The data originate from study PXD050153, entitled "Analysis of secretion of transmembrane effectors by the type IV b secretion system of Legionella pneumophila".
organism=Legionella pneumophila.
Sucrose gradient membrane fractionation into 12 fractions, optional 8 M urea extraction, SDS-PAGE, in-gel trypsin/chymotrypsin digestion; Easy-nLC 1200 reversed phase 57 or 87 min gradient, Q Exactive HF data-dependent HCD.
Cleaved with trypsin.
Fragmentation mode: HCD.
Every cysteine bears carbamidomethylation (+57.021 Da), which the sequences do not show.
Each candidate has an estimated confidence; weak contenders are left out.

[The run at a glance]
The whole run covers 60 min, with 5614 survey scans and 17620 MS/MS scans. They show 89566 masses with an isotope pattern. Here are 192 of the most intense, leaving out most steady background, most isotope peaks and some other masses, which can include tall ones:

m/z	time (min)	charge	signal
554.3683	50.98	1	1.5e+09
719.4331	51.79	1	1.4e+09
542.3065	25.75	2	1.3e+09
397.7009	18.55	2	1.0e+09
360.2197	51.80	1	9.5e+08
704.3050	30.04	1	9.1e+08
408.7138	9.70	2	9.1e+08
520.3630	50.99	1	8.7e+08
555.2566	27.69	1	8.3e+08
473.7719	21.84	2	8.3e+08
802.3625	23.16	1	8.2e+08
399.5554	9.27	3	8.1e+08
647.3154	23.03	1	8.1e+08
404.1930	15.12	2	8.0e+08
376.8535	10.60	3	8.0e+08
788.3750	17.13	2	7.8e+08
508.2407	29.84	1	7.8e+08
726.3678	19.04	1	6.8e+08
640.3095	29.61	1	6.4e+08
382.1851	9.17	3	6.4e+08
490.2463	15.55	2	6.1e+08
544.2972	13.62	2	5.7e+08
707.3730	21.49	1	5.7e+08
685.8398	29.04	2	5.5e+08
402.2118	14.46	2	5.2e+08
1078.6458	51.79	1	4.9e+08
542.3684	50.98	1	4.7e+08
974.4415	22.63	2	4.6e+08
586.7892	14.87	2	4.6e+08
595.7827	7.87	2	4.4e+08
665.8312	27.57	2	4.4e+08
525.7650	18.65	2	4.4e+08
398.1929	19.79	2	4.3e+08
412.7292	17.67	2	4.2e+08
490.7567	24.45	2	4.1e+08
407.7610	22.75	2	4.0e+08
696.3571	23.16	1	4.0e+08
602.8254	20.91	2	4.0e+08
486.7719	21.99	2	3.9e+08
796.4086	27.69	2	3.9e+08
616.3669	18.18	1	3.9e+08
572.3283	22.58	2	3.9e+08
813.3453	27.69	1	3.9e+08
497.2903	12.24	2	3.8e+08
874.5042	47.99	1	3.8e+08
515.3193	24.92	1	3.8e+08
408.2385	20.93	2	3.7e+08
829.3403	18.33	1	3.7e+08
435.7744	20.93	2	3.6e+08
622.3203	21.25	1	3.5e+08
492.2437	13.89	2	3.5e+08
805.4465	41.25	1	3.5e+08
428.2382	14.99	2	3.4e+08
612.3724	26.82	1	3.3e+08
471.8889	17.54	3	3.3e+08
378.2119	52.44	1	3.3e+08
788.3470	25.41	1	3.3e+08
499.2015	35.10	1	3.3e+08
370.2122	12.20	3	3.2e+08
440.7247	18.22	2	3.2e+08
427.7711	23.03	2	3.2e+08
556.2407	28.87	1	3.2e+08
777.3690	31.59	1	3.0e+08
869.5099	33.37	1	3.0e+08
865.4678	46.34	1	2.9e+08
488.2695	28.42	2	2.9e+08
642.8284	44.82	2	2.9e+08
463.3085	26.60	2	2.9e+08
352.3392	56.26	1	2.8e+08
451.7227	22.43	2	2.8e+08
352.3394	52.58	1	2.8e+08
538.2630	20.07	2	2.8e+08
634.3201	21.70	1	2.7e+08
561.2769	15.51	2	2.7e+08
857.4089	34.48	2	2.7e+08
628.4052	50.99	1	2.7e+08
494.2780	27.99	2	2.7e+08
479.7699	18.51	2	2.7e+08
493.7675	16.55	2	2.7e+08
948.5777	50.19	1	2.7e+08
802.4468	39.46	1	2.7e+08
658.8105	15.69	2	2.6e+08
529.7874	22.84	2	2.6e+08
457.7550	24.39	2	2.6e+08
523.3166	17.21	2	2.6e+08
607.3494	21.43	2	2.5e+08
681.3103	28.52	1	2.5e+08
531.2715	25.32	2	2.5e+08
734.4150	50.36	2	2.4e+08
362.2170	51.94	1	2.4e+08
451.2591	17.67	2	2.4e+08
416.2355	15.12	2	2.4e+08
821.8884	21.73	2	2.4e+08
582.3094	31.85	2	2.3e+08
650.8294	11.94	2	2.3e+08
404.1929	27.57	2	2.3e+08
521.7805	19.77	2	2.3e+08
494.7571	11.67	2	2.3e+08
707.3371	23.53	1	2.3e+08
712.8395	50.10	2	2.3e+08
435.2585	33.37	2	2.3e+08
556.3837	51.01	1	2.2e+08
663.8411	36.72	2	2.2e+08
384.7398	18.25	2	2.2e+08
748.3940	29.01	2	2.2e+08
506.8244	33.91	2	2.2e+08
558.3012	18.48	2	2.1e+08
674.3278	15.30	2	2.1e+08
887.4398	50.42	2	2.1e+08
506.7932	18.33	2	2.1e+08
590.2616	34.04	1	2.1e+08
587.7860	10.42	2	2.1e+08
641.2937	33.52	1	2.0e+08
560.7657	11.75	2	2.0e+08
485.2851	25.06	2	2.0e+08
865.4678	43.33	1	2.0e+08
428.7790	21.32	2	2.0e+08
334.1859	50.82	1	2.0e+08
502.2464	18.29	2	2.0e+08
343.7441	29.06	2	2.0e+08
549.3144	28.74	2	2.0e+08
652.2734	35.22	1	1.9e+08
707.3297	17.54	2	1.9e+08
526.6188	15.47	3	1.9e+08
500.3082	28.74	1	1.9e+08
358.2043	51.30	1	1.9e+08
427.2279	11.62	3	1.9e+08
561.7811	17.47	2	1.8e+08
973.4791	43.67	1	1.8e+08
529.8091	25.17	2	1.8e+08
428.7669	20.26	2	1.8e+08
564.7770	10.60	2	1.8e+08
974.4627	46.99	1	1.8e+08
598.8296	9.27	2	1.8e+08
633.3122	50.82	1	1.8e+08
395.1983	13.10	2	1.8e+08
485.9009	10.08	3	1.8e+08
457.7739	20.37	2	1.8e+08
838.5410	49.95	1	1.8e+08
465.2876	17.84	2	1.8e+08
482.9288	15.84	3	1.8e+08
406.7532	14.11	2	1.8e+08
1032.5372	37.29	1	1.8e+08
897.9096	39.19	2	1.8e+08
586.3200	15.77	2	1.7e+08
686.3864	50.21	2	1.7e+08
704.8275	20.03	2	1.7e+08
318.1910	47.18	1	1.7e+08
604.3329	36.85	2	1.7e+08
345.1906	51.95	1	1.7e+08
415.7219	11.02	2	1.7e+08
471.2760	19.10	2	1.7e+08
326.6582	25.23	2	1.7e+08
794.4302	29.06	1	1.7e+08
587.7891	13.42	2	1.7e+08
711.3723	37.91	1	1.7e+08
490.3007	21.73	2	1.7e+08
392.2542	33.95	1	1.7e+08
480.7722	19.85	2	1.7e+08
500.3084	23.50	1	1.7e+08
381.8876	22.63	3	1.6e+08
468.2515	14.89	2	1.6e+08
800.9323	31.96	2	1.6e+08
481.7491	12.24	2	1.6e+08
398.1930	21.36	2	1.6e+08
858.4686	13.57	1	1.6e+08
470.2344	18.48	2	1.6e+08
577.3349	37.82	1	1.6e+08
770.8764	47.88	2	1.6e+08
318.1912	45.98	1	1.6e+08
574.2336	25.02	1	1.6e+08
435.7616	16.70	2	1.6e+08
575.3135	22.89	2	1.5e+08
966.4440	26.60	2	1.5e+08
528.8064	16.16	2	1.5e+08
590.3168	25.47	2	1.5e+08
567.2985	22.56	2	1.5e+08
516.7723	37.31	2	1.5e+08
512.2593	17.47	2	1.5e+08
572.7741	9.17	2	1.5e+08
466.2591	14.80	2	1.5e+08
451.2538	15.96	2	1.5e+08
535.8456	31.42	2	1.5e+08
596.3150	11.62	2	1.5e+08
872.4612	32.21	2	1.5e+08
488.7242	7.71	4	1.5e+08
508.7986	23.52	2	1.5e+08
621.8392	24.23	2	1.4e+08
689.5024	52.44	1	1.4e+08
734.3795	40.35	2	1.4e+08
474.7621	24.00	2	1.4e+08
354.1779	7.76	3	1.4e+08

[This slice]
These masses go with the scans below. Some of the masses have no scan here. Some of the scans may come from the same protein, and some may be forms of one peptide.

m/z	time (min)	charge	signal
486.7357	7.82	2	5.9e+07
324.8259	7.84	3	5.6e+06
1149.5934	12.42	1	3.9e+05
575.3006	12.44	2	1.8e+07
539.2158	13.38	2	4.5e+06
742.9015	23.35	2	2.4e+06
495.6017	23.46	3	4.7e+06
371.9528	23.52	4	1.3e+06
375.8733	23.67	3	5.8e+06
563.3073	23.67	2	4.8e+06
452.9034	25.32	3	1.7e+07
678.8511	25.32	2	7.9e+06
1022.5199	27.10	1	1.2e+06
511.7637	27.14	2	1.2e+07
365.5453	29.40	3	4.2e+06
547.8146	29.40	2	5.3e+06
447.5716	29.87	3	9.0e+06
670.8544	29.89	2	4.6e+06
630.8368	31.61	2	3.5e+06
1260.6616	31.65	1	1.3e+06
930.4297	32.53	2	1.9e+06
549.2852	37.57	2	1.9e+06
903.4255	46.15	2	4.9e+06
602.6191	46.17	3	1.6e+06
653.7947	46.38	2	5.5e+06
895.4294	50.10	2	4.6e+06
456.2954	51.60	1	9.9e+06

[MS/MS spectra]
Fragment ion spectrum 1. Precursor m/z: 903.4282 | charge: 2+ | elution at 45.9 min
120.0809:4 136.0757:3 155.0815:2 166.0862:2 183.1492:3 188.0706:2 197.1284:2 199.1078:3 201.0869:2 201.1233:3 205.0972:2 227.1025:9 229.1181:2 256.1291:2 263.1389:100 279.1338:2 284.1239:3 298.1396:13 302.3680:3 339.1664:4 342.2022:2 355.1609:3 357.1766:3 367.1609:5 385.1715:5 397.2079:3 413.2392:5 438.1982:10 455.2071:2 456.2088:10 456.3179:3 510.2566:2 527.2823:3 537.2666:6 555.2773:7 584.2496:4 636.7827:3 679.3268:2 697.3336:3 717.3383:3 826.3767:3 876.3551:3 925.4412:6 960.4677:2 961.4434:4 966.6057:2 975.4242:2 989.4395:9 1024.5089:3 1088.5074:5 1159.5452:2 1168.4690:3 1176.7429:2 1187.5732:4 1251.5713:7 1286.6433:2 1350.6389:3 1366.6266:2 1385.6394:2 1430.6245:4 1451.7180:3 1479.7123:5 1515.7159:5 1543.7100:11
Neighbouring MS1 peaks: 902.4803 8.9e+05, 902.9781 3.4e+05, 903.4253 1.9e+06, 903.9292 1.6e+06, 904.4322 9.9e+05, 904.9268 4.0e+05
ID: TGPEAVYELEHM(ox)GLPF
Reliability: 0.98
Protein: Succinate dehydrogenase flavoprotein subunit (sdhA, Q5ZY43)
Annotated peaks: immonium F 120.08 | immonium Y 136.08 | internal GP 155.08 | y1 166.09 | internal PE-CO 199.11 | internal EA 201.09 | internal PE 227.10 | b3 256.13 | y2 263.14 | internal GPE 284.12 | internal PEA 298.14 | internal GPEA 355.16 | a4 357.18 | b4-H2O 367.16 | b4 385.17 | internal PEAV 397.21 | b5-H2O 438.20 | internal HM(ox)GL 455.21 | b5 456.21 | a6 527.28 | b6-H2O 537.27 | b6 555.28 | y6 717.34 | b9 960.47 | y9-CH4SO 1024.51 | y9 1088.51 | y10-CH4SO 1187.57 | y10 1251.57 | y11-CH4SO 1286.64 | y11 1350.64 | b13-CH4SO 1366.63 | b13 1430.62 | b14-CH4SO 1479.71 | a14 1515.72 | b14 1543.71

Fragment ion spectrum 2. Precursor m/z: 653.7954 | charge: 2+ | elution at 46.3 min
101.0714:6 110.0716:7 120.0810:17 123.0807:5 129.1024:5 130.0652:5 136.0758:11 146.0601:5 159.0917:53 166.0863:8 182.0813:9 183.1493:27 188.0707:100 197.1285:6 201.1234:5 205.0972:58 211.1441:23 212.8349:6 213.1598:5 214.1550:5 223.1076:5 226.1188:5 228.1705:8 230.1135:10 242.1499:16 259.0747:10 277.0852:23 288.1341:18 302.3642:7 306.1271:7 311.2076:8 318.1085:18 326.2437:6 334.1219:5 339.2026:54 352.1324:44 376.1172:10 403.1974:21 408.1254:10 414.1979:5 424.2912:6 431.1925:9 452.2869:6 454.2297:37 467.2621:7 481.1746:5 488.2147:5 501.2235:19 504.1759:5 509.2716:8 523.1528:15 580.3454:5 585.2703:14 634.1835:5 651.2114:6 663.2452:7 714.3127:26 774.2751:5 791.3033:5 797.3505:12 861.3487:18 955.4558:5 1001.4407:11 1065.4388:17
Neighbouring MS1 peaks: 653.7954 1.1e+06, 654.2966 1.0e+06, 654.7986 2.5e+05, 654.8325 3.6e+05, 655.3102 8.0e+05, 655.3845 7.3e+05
ID: AGIPLQDMEM(ox)W
Reliability: 0.99
Protein: Succinate dehydrogenase flavoprotein subunit (sdhA, Q5ZY43)
Annotated peaks: a2 101.07 | immonium W 159.09 | y1 205.10 | a3 214.16 | b3 242.15 | y2-CH4SO 288.13 | a4 311.21 | y2-H2O 334.12 | b4 339.20 | y2 352.13 | internal DME 376.12 | internal MEM(ox) 408.13 | a5 424.29 | b5 452.29 | internal PLQD 454.23 | y3 481.17 | internal LQDM 488.21 | internal QDME 504.18 | internal DMEM(ox) 523.15 | b6 580.35 | internal PLQDM 585.27 | y5-CH4SO 663.25 | internal PLQDME 714.31 | y6-CH4SO 791.30 | b9 955.46 | y8-CH4SO 1001.44 | y8 1065.44

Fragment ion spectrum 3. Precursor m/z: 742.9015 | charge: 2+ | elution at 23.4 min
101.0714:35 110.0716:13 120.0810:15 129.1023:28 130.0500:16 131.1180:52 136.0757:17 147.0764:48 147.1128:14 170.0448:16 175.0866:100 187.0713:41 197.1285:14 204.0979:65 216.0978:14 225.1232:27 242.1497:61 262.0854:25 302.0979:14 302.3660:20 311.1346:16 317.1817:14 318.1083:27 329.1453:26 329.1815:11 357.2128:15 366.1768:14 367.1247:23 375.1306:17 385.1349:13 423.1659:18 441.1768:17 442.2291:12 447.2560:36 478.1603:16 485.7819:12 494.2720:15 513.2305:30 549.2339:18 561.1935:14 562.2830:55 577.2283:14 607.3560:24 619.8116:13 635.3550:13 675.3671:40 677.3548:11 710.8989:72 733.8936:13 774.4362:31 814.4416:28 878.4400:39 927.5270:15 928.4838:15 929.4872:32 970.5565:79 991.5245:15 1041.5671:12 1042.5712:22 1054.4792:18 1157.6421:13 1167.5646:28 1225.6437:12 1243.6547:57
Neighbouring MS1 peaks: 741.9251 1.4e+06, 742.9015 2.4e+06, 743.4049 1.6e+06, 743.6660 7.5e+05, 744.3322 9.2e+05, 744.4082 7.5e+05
ID: KLDHLGADLIM(ox)SR
Reliability: 0.55
Protein: Succinate dehydrogenase flavoprotein subunit (sdhA, Q5ZY43), if the peptide is right
Annotated peaks: immonium H 110.07 | b3 357.21 | b4 494.27 | b5 607.36 | y5 635.36 | prec-CH4SO^2 710.90 | prec-H2O^2 733.89 | y8-CH4SO 814.44 | y8 878.44 | y9-CH4SO 927.53 | y9 991.52

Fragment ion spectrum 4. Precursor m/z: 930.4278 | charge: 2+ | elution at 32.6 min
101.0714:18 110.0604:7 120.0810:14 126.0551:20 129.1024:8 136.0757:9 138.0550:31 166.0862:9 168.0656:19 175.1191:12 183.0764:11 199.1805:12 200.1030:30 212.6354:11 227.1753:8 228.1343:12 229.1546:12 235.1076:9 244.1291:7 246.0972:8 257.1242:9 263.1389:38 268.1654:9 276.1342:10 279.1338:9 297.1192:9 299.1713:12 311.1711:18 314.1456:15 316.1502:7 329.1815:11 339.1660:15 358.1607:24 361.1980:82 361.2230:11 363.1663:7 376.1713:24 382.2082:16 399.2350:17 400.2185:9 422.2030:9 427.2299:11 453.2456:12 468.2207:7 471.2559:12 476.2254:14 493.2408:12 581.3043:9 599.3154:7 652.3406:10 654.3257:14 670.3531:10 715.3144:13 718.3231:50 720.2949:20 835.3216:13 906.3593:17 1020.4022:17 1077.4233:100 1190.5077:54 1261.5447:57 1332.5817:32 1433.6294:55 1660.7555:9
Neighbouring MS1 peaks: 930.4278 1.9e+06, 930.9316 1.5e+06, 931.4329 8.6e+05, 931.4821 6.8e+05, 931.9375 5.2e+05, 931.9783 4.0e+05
ID: AQGGITAALGNADEDDWR
Reliability: 0.99
Protein: Succinate dehydrogenase flavoprotein subunit (sdhA, Q5ZY43)
Annotated peaks: immonium Q 101.07 | y1 175.12 | b2-NH3 183.08 | b2 200.10 | internal GGI 228.13 | internal TAA 244.13 | b3 257.12 | b4-NH3 297.12 | b4 314.15 | internal GGIT 329.18 | y2 361.20 | a5 399.24 | b5 427.23 | y3 476.23 | b7-H2O 581.30 | b7 599.32 | b8-H2O 652.34 | b8 670.35 | y5 720.29 | y6 835.32 | y7 906.36 | y8 1020.40 | y9 1077.42 | y10 1190.51 | y11 1261.54 | y12 1332.58 | y13 1433.63 | y16 1660.76

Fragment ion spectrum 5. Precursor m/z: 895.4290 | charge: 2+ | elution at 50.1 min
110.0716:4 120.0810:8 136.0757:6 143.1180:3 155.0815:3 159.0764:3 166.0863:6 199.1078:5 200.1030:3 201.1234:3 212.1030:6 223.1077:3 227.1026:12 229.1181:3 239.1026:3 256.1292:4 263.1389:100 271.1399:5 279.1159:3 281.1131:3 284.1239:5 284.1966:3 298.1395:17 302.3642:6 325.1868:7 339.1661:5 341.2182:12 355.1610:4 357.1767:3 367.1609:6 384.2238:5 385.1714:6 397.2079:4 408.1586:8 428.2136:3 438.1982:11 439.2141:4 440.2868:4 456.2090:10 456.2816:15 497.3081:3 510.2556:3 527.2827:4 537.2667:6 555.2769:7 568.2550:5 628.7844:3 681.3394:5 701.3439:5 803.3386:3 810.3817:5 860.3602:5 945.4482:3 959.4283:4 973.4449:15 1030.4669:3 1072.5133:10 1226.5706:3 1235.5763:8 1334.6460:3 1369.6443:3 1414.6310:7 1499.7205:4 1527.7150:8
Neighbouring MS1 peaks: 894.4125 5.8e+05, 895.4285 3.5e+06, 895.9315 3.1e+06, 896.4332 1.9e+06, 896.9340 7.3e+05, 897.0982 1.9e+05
Compared with scan 1, this peptide measures about 16.00 Da lighter. Recurring here: that scan's b3, b4, b5, b6, y1 and y2. Shifted by that mass: scan 1's b13 to 1414.63, b14 to 1527.72, y6 to 701.34, y9 to 1072.51, y10 to 1235.58.
ID: TGPEAVYELEHMGLPF
Reliability: 0.99
Protein: Succinate dehydrogenase flavoprotein subunit (sdhA, Q5ZY43)
Annotated peaks: immonium H 110.07 | immonium F 120.08 | immonium Y 136.08 | internal GP 155.08 | b2 159.08 | y1 166.09 | internal PE-CO 199.11 | internal PE 227.10 | b3 256.13 | y2 263.14 | internal GPE 284.12 | internal PEA 298.14 | internal GPEA 355.16 | a4 357.18 | b4-H2O 367.16 | b4 385.17 | internal PEAV 397.21 | a5 428.21 | b5-H2O 438.20 | internal HMGL 439.21 | b5 456.21 | a6 527.28 | b6-H2O 537.27 | b6 555.28 | y6 701.34 | y9 1072.51 | b11 1226.57 | y10 1235.58 | y11 1334.65 | b13 1414.63 | a14 1499.72 | b14 1527.72

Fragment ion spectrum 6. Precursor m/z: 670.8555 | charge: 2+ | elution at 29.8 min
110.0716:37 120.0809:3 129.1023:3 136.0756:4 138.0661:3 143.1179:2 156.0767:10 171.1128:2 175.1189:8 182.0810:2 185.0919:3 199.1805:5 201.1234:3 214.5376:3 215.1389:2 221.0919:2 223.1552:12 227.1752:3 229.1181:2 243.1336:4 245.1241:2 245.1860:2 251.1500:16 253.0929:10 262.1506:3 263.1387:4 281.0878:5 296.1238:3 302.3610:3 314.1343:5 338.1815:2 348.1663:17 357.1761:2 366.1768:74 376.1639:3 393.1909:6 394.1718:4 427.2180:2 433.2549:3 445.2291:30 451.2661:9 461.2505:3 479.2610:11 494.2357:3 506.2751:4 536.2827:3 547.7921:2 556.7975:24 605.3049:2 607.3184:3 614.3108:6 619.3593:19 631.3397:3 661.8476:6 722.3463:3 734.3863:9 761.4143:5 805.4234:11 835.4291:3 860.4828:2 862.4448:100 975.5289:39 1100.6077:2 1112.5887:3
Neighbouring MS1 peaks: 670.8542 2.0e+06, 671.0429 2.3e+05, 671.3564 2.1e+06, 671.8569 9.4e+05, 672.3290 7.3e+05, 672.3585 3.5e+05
ID: LDHLGADLIMSR
Reliability: 0.99
Protein: Succinate dehydrogenase flavoprotein subunit (sdhA, Q5ZY43)
Annotated peaks: immonium H 110.07 | internal LG-CO 143.12 | internal LG 171.11 | y1 175.12 | internal LI-CO 199.18 | a2 201.12 | internal HL-CO 223.16 | internal LI 227.18 | b2 229.12 | y2-NH3 245.12 | internal HL 251.15 | internal DH 253.09 | y2 262.15 | a3 338.18 | b3-H2O 348.17 | internal LGAD 357.18 | b3 366.18 | y3-NH3 376.16 | y3 393.19 | a4 451.27 | b4-H2O 461.25 | b4 479.26 | y4 506.28 | b5 536.28 | y10-H2O^2 547.79 | y10^2 556.80 | y11-H2O^2 605.30 | b6 607.32 | y11^2 614.31 | y5 619.36 | prec-H2O^2 661.85 | b7 722.35 | y6 734.39 | y7 805.42 | b8 835.43 | y8 862.44 | y9 975.53 | y10 1112.59

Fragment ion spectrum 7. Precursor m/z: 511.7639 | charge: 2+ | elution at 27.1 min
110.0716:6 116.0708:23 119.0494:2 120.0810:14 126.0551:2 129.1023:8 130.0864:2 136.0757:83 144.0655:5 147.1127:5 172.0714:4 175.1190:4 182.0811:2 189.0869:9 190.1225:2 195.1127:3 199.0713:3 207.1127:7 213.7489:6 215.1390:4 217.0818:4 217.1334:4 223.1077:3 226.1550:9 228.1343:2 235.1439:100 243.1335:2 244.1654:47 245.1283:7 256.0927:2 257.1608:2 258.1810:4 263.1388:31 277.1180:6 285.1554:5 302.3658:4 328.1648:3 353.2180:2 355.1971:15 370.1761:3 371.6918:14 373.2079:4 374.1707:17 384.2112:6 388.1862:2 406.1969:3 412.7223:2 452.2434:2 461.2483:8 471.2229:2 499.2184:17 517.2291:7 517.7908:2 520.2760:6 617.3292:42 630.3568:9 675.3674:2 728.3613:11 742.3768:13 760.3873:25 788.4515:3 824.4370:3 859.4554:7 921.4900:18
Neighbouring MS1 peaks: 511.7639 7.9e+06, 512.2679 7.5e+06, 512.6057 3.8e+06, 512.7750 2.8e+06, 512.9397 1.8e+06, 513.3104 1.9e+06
ID: YIEPFEPK
Reliability: 0.95
Protein: a variant or close relative of Succinate dehydrogenase flavoprotein subunit (sdhA, Q5ZY43)
Annotated peaks: immonium F 120.08 | y1-H2O 129.10 | y1-NH3 130.09 | immonium Y 136.08 | y1 147.11 | y2-H2O 226.16 | y2 244.17 | y3-H2O 355.20 | y3 373.21 | internal EPF 374.17 | b3-H2O 388.19 | b3 406.20 | internal PFEP 471.22 | y4 520.28 | y5 617.33 | y6-H2O 728.36 | y7 859.46

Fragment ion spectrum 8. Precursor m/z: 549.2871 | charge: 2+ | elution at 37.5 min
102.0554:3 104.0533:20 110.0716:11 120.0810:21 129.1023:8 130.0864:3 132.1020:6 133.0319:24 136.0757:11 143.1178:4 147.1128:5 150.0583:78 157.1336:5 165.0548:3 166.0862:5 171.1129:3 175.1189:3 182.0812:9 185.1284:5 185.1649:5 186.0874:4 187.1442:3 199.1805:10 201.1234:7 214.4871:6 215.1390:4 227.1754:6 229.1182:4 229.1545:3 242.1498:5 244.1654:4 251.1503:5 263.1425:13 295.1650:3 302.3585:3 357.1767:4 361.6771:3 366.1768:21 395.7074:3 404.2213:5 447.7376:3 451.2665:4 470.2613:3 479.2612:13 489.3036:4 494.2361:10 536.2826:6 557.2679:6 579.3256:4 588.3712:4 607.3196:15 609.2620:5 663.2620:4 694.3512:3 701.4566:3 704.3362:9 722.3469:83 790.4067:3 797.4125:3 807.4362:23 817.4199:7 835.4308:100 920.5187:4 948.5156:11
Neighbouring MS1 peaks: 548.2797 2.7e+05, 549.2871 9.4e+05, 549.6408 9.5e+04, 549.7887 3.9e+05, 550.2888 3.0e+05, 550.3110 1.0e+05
Compared with scan 6, the neutral mass is about 243.14 Da lighter. The peaks in common include that scan's b2, b3, b4, b5, b6, b7 and b8. Moved by the same mass: scan 6's y3 to 150.06 (y1 here), y4 to 263.14 (y2 here).
ID: LDHLGADLIM
Reliability: 0.99
Protein: Succinate dehydrogenase flavoprotein subunit (sdhA, Q5ZY43)
Annotated peaks: immonium M 104.05 | immonium H 110.07 | internal LG-CO 143.12 | y1 150.06 | internal LG 171.11 | internal LI-CO 199.18 | a2 201.12 | internal LI 227.18 | b2 229.12 | internal LGA 242.15 | internal HL 251.15 | y2 263.14 | internal LGAD 357.18 | b7^2 361.68 | b3 366.18 | a4 451.27 | b4 479.26 | b5 536.28 | a6 579.33 | b6 607.32 | a7 694.35 | b7-H2O 704.34 | b7 722.35 | a8 807.44 | b8-H2O 817.42 | b8 835.43 | a9 920.52 | b9 948.52

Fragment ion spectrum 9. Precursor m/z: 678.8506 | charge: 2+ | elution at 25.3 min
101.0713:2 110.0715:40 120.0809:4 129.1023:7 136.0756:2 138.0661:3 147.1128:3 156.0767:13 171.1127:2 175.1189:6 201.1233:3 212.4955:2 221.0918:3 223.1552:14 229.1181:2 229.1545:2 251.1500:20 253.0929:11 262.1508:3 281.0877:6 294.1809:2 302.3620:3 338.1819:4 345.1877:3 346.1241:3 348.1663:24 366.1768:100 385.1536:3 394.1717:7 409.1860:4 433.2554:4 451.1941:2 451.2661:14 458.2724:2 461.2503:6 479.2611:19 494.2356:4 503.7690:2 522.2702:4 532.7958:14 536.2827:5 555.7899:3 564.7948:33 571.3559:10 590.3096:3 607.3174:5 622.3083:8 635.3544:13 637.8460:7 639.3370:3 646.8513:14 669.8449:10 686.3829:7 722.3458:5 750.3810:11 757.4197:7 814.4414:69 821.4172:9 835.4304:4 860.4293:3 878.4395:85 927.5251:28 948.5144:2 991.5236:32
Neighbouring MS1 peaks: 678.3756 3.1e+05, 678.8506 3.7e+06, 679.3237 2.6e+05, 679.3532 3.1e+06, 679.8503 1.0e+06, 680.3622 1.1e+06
Compared with scan 6, this peptide measures about 15.99 Da heavier. The peaks in common include that scan's b3, b4, b5, b6, b7, b8, y1 and y2. Moved by the same mass: that scan's y3 to 409.19, y4 to 522.27, y5 to 635.35, y6 to 750.38, y7 to 821.42.
ID: LDHLGADLIM(ox)SR
Reliability: 0.99
Protein: Succinate dehydrogenase flavoprotein subunit (sdhA, Q5ZY43)
Annotated peaks: immonium H 110.07 | internal LG 171.11 | y1 175.12 | a2 201.12 | internal HL-CO 223.16 | b2 229.12 | internal HL 251.15 | internal DH 253.09 | y2 262.15 | a3 338.18 | y3-CH4SO 345.19 | b3-H2O 348.17 | b3 366.18 | y3 409.19 | a4 451.27 | y4-CH4SO 458.27 | b4-H2O 461.25 | b4 479.26 | y4 522.27 | y10-CH4SO^2 532.80 | b5 536.28 | y10-H2O^2 555.79 | y10^2 564.79 | y5-CH4SO 571.36 | y11-CH4SO^2 590.31 | b6 607.32 | y11^2 622.31 | y5 635.35 | prec-CH4SO^2 646.85 | prec-H2O^2 669.84 | y6-CH4SO 686.38 | b7 722.35 | y6 750.38 | y7-CH4SO 757.42 | y8-CH4SO 814.44 | y7 821.42 | b8 835.43 | y8-H2O 860.43 | y8 878.44 | y9-CH4SO 927.53 | b9 948.51 | y9 991.52

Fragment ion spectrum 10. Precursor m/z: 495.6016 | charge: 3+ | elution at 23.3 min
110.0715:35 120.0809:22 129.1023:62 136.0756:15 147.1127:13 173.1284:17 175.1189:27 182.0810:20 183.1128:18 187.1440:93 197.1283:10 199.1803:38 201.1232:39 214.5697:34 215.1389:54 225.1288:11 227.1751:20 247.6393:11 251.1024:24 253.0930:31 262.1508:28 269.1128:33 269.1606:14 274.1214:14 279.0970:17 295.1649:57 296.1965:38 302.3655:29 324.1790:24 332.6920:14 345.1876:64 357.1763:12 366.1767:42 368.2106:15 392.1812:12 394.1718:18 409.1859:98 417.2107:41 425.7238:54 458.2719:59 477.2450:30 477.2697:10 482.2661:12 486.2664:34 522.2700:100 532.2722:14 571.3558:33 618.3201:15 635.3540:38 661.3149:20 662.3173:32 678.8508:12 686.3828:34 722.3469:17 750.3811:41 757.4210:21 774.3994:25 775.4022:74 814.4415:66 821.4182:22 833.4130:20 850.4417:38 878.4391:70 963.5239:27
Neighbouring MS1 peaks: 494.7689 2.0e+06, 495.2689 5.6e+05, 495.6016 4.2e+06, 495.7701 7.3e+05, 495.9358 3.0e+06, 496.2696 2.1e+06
Against scan 9, this peptide measures about 128.10 Da heavier. Recurring here: that scan's y1, y2, y3, y4, y5, y6, y7 and y8. Moved by the same mass: scan 9's b7 to 850.44 (b8 here), b8 to 963.52 (b9 here).
ID: KLDHLGADLIM(ox)SR
Reliability: 0.99
Protein: Succinate dehydrogenase flavoprotein subunit (sdhA, Q5ZY43)
Annotated peaks: immonium H 110.07 | y1 175.12 | b4^2 247.64 | y2 262.15 | b6-NH3^2 324.18 | b6^2 332.69 | y3-CH4SO 345.19 | internal LGAD 357.18 | internal LDH 366.18 | b7^2 368.21 | y3 409.19 | b8-NH3^2 417.21 | b8^2 425.72 | y4-CH4SO 458.27 | b4-NH3 477.25 | b9^2 482.27 | y4 522.27 | y5-CH4SO 571.36 | y5 635.35 | y12^2 678.85 | y6-CH4SO 686.38 | y6 750.38 | y7-CH4SO 757.42 | y8-CH4SO 814.44 | y7 821.42 | b8-NH3 833.41 | b8 850.44 | y8 878.44 | b9 963.52

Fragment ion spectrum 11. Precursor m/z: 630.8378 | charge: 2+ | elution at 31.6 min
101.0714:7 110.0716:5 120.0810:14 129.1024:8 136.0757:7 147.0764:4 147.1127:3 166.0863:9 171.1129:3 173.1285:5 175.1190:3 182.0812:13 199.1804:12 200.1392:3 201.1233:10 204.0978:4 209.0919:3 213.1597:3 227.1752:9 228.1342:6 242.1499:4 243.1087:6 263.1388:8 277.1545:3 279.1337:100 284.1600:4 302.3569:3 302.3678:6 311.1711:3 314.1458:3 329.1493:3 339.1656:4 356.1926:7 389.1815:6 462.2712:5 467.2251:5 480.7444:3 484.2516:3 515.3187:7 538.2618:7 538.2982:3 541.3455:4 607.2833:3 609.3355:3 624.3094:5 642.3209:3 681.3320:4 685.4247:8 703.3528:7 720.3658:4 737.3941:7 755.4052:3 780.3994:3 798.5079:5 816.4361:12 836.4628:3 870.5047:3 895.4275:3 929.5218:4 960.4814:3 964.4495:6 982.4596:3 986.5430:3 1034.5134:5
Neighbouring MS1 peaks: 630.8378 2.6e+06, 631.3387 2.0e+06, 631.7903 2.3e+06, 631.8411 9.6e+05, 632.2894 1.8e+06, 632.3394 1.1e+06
ID: NRFDAVIIGAGGA
Reliability: 0.85
Protein: Succinate dehydrogenase flavoprotein subunit (sdhA, Q5ZY43)
Annotated peaks: immonium F 120.08 | y2 147.08 | y3 204.10 | b6 703.35 | b7 816.44 | b8 929.52 | b9 986.54

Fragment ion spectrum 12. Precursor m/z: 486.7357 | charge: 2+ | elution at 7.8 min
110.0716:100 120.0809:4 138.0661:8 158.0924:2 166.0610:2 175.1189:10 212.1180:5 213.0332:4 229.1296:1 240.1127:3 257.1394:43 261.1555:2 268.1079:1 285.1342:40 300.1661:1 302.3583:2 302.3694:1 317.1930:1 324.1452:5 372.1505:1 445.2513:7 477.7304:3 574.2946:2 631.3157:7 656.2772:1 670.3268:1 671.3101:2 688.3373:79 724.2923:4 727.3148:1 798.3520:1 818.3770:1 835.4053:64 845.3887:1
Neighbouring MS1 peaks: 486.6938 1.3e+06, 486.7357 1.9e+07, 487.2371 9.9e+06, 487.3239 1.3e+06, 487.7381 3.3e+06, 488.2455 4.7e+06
ID: HFGGEQAAR
Reliability: 0.99
Protein: Succinate dehydrogenase flavoprotein subunit (sdhA, Q5ZY43)
Annotated peaks: immonium H 110.07 | immonium F 120.08 | y1-NH3 158.09 | y1 175.12 | y2-NH3 229.13 | a2 257.14 | b2 285.13 | y3-NH3 300.17 | y3 317.19 | b3-H2O 324.15 | internal GGEQ 372.15 | y4 445.25 | prec-H2O^2 477.73 | y5 574.29 | y6 631.32 | b6 656.28 | y7-H2O 670.33 | y7-NH3 671.31 | y7 688.34 | b7 727.31 | b8 798.35 | y8-NH3 818.38 | y8 835.41

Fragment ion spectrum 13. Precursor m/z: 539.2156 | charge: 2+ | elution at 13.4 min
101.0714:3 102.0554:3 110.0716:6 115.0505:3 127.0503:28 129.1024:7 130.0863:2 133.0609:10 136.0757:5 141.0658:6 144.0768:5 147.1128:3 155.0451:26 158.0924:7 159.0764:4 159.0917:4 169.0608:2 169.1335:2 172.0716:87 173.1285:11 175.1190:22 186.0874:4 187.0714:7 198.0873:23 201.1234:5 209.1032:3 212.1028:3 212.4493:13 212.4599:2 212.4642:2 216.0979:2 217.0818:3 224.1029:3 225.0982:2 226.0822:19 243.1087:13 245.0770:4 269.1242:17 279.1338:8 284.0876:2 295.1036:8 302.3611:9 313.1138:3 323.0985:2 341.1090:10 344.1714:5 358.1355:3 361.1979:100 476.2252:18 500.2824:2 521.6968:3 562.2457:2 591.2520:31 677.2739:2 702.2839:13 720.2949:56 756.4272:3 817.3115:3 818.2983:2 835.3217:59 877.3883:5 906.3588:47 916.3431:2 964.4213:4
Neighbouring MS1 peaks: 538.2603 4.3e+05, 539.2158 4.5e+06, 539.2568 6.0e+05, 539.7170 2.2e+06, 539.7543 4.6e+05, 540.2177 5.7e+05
Against scan 4, the neutral mass is about 782.42 Da lighter. Recurring here: that scan's y1, y2, y3, y5, y6 and y7.
ID: GNADEDDWR
Reliability: 0.99
Protein: Succinate dehydrogenase flavoprotein subunit (sdhA, Q5ZY43)
Annotated peaks: immonium E 102.06 | a2 144.08 | b2-NH3 155.05 | y1-NH3 158.09 | internal AD-CO 159.08 | immonium W 159.09 | b2 172.07 | y1 175.12 | internal NA 186.09 | internal AD 187.07 | internal DE-CO 217.08 | b3-H2O 225.10 | b3-NH3 226.08 | b3 243.11 | internal DE 245.08 | b4-NH3 341.11 | y2-NH3 344.17 | b4 358.14 | y2 361.20 | y3 476.23 | y4 591.25 | y5-H2O 702.28 | y5 720.29 | y6-H2O 817.31 | y6-NH3 818.30 | y6 835.32 | y7 906.36

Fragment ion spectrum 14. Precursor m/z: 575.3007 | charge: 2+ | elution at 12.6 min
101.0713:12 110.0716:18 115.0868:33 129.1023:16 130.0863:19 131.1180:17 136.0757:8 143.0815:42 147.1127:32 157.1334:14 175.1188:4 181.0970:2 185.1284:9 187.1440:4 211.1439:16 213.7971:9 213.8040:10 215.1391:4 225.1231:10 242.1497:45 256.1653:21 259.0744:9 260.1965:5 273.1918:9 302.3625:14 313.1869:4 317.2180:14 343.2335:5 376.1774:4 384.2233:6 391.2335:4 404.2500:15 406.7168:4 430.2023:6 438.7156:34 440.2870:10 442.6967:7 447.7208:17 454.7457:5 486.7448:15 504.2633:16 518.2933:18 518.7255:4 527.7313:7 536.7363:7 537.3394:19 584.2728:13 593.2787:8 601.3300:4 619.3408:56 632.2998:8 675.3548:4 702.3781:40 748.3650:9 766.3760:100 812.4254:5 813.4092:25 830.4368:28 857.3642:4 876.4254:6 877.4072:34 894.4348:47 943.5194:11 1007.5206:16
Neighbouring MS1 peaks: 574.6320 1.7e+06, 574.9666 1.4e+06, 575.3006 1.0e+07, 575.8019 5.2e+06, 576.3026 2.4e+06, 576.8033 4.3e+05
ID: AALQM(ox)TNSGLK
Reliability: 0.99
Protein: Succinate dehydrogenase flavoprotein subunit (sdhA, Q5ZY43)
Annotated peaks: immonium Q 101.07 | a2 115.09 | y1-H2O 129.10 | y1-NH3 130.09 | b2 143.08 | y1 147.11 | internal AL-CO 157.13 | internal AL 185.13 | internal LQ 242.15 | b3 256.17 | y2 260.20 | internal ALQ 313.19 | y3 317.22 | b4 384.22 | y4 404.25 | y8-H2O^2 438.72 | y8^2 447.72 | y9^2 504.26 | y5 518.29 | y6-H2O 601.33 | y6 619.34 | y7-CH4SO 702.38 | y7-H2O 748.37 | y7 766.38 | y8-CH4SO 830.44 | y8-H2O 876.43 | y8-NH3 877.41 | y8 894.43 | y9-CH4SO 943.52 | y9 1007.52

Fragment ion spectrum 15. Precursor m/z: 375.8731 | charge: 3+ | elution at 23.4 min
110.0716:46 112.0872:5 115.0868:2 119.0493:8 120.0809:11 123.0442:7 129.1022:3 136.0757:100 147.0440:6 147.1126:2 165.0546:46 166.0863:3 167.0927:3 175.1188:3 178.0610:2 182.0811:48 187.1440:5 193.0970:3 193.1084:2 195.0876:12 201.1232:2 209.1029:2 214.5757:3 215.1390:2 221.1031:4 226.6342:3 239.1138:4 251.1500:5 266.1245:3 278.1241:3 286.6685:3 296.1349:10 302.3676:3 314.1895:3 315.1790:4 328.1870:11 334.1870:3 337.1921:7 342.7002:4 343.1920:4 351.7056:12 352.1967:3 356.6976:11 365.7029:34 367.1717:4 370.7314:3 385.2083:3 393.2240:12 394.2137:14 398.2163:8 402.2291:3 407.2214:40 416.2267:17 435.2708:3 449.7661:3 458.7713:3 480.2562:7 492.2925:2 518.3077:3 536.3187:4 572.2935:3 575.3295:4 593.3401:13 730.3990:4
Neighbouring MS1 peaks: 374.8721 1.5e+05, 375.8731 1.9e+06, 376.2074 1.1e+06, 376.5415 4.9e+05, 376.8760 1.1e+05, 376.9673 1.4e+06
ID: TGHALLHTLY
Reliability: 0.99
Protein: Succinate dehydrogenase flavoprotein subunit (sdhA, Q5ZY43)
Annotated peaks: immonium H 110.07 | immonium Y 136.08 | internal GH-CO 167.09 | y1 182.08 | internal TL-CO 187.14 | internal GH 195.09 | internal HA 209.10 | internal TL 215.14 | internal HT-H2O 221.10 | internal HT 239.11 | internal LH 251.15 | internal GHA 266.12 | b3-H2O 278.12 | b3 296.13 | internal LHT-H2O 334.19 | internal LHT 352.20 | b7-H2O^2 356.70 | b7^2 365.70 | b4 367.17 | b8-H2O^2 407.22 | b8^2 416.23 | internal HALL 435.27 | b5 480.26 | b6-H2O 575.33 | b6 593.34 | b7 730.40

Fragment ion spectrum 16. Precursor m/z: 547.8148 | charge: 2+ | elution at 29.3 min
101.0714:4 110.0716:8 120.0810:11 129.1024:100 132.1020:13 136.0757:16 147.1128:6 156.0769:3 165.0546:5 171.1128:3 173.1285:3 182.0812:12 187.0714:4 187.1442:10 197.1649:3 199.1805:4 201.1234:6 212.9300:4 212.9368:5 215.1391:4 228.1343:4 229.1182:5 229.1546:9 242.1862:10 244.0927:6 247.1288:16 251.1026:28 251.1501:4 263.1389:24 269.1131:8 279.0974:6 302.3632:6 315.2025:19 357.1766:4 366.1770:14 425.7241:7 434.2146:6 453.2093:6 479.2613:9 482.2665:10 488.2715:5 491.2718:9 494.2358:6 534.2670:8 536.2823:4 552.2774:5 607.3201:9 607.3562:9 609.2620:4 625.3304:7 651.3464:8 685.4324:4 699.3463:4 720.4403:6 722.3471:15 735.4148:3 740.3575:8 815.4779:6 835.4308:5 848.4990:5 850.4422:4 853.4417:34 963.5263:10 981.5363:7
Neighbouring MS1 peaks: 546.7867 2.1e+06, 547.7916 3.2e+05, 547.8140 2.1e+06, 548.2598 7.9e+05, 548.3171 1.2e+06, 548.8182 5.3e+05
ID: LKLDHLGADL
Reliability: 0.99
Protein: Succinate dehydrogenase flavoprotein subunit (sdhA, Q5ZY43)
Annotated peaks: immonium H 110.07 | y1 132.10 | y2-H2O 229.12 | b2 242.19 | internal GAD 244.09 | y2 247.13 | y4-H2O 357.18 | internal LDH 366.18 | internal LDHL 479.26 | b9^2 482.27 | y5 488.27 | y9^2 491.27 | y6-H2O 607.32 | b5 607.36 | y6 625.33 | b6 720.44 | y7-H2O 722.35 | y7 740.36 | y8-H2O 835.43 | b8 848.50 | y8 853.44 | b9 963.53 | y9 981.54

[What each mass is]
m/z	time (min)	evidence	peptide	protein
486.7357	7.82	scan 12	HFGGEQAAR	sdhA
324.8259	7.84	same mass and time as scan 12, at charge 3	HFGGEQAAR	sdhA
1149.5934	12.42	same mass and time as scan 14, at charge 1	AALQM(ox)TNSGLK	sdhA
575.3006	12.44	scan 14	AALQM(ox)TNSGLK	sdhA
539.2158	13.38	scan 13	GNADEDDWR	sdhA
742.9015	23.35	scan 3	KLDHLGADLIM(ox)SR (uncertain)	sdhA, if the peptide is right
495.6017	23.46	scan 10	KLDHLGADLIM(ox)SR	sdhA
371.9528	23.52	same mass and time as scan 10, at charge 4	KLDHLGADLIM(ox)SR	sdhA
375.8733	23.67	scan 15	TGHALLHTLY	sdhA
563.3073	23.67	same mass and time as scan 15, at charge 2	TGHALLHTLY	sdhA
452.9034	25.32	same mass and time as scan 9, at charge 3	LDHLGADLIM(ox)SR	sdhA
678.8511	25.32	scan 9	LDHLGADLIM(ox)SR	sdhA
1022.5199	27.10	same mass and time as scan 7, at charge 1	YIEPFEPK	a variant or close relative of sdhA
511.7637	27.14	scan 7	YIEPFEPK	a variant or close relative of sdhA
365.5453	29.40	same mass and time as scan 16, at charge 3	LKLDHLGADL	sdhA
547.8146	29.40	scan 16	LKLDHLGADL	sdhA
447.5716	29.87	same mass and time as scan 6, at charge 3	LDHLGADLIMSR	sdhA
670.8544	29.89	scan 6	LDHLGADLIMSR	sdhA
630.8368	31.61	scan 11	NRFDAVIIGAGGA	sdhA
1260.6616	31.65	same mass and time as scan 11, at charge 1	NRFDAVIIGAGGA	sdhA
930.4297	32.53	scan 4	AQGGITAALGNADEDDWR	sdhA
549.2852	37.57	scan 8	LDHLGADLIM	sdhA
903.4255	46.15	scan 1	TGPEAVYELEHM(ox)GLPF	sdhA
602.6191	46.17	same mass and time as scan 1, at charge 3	TGPEAVYELEHM(ox)GLPF	sdhA
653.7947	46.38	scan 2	AGIPLQDMEM(ox)W	sdhA
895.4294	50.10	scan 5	TGPEAVYELEHMGLPF	sdhA
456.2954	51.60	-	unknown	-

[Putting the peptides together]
- Scans 1, 2, 4, 5, 6, 7, 8, 9, 10, 11, 12, 13, 14, 15 and 16: 13 peptides of Succinate dehydrogenase flavoprotein subunit (sdhA, Q5ZY43) or of its close relatives. Scan 3 may belong here too.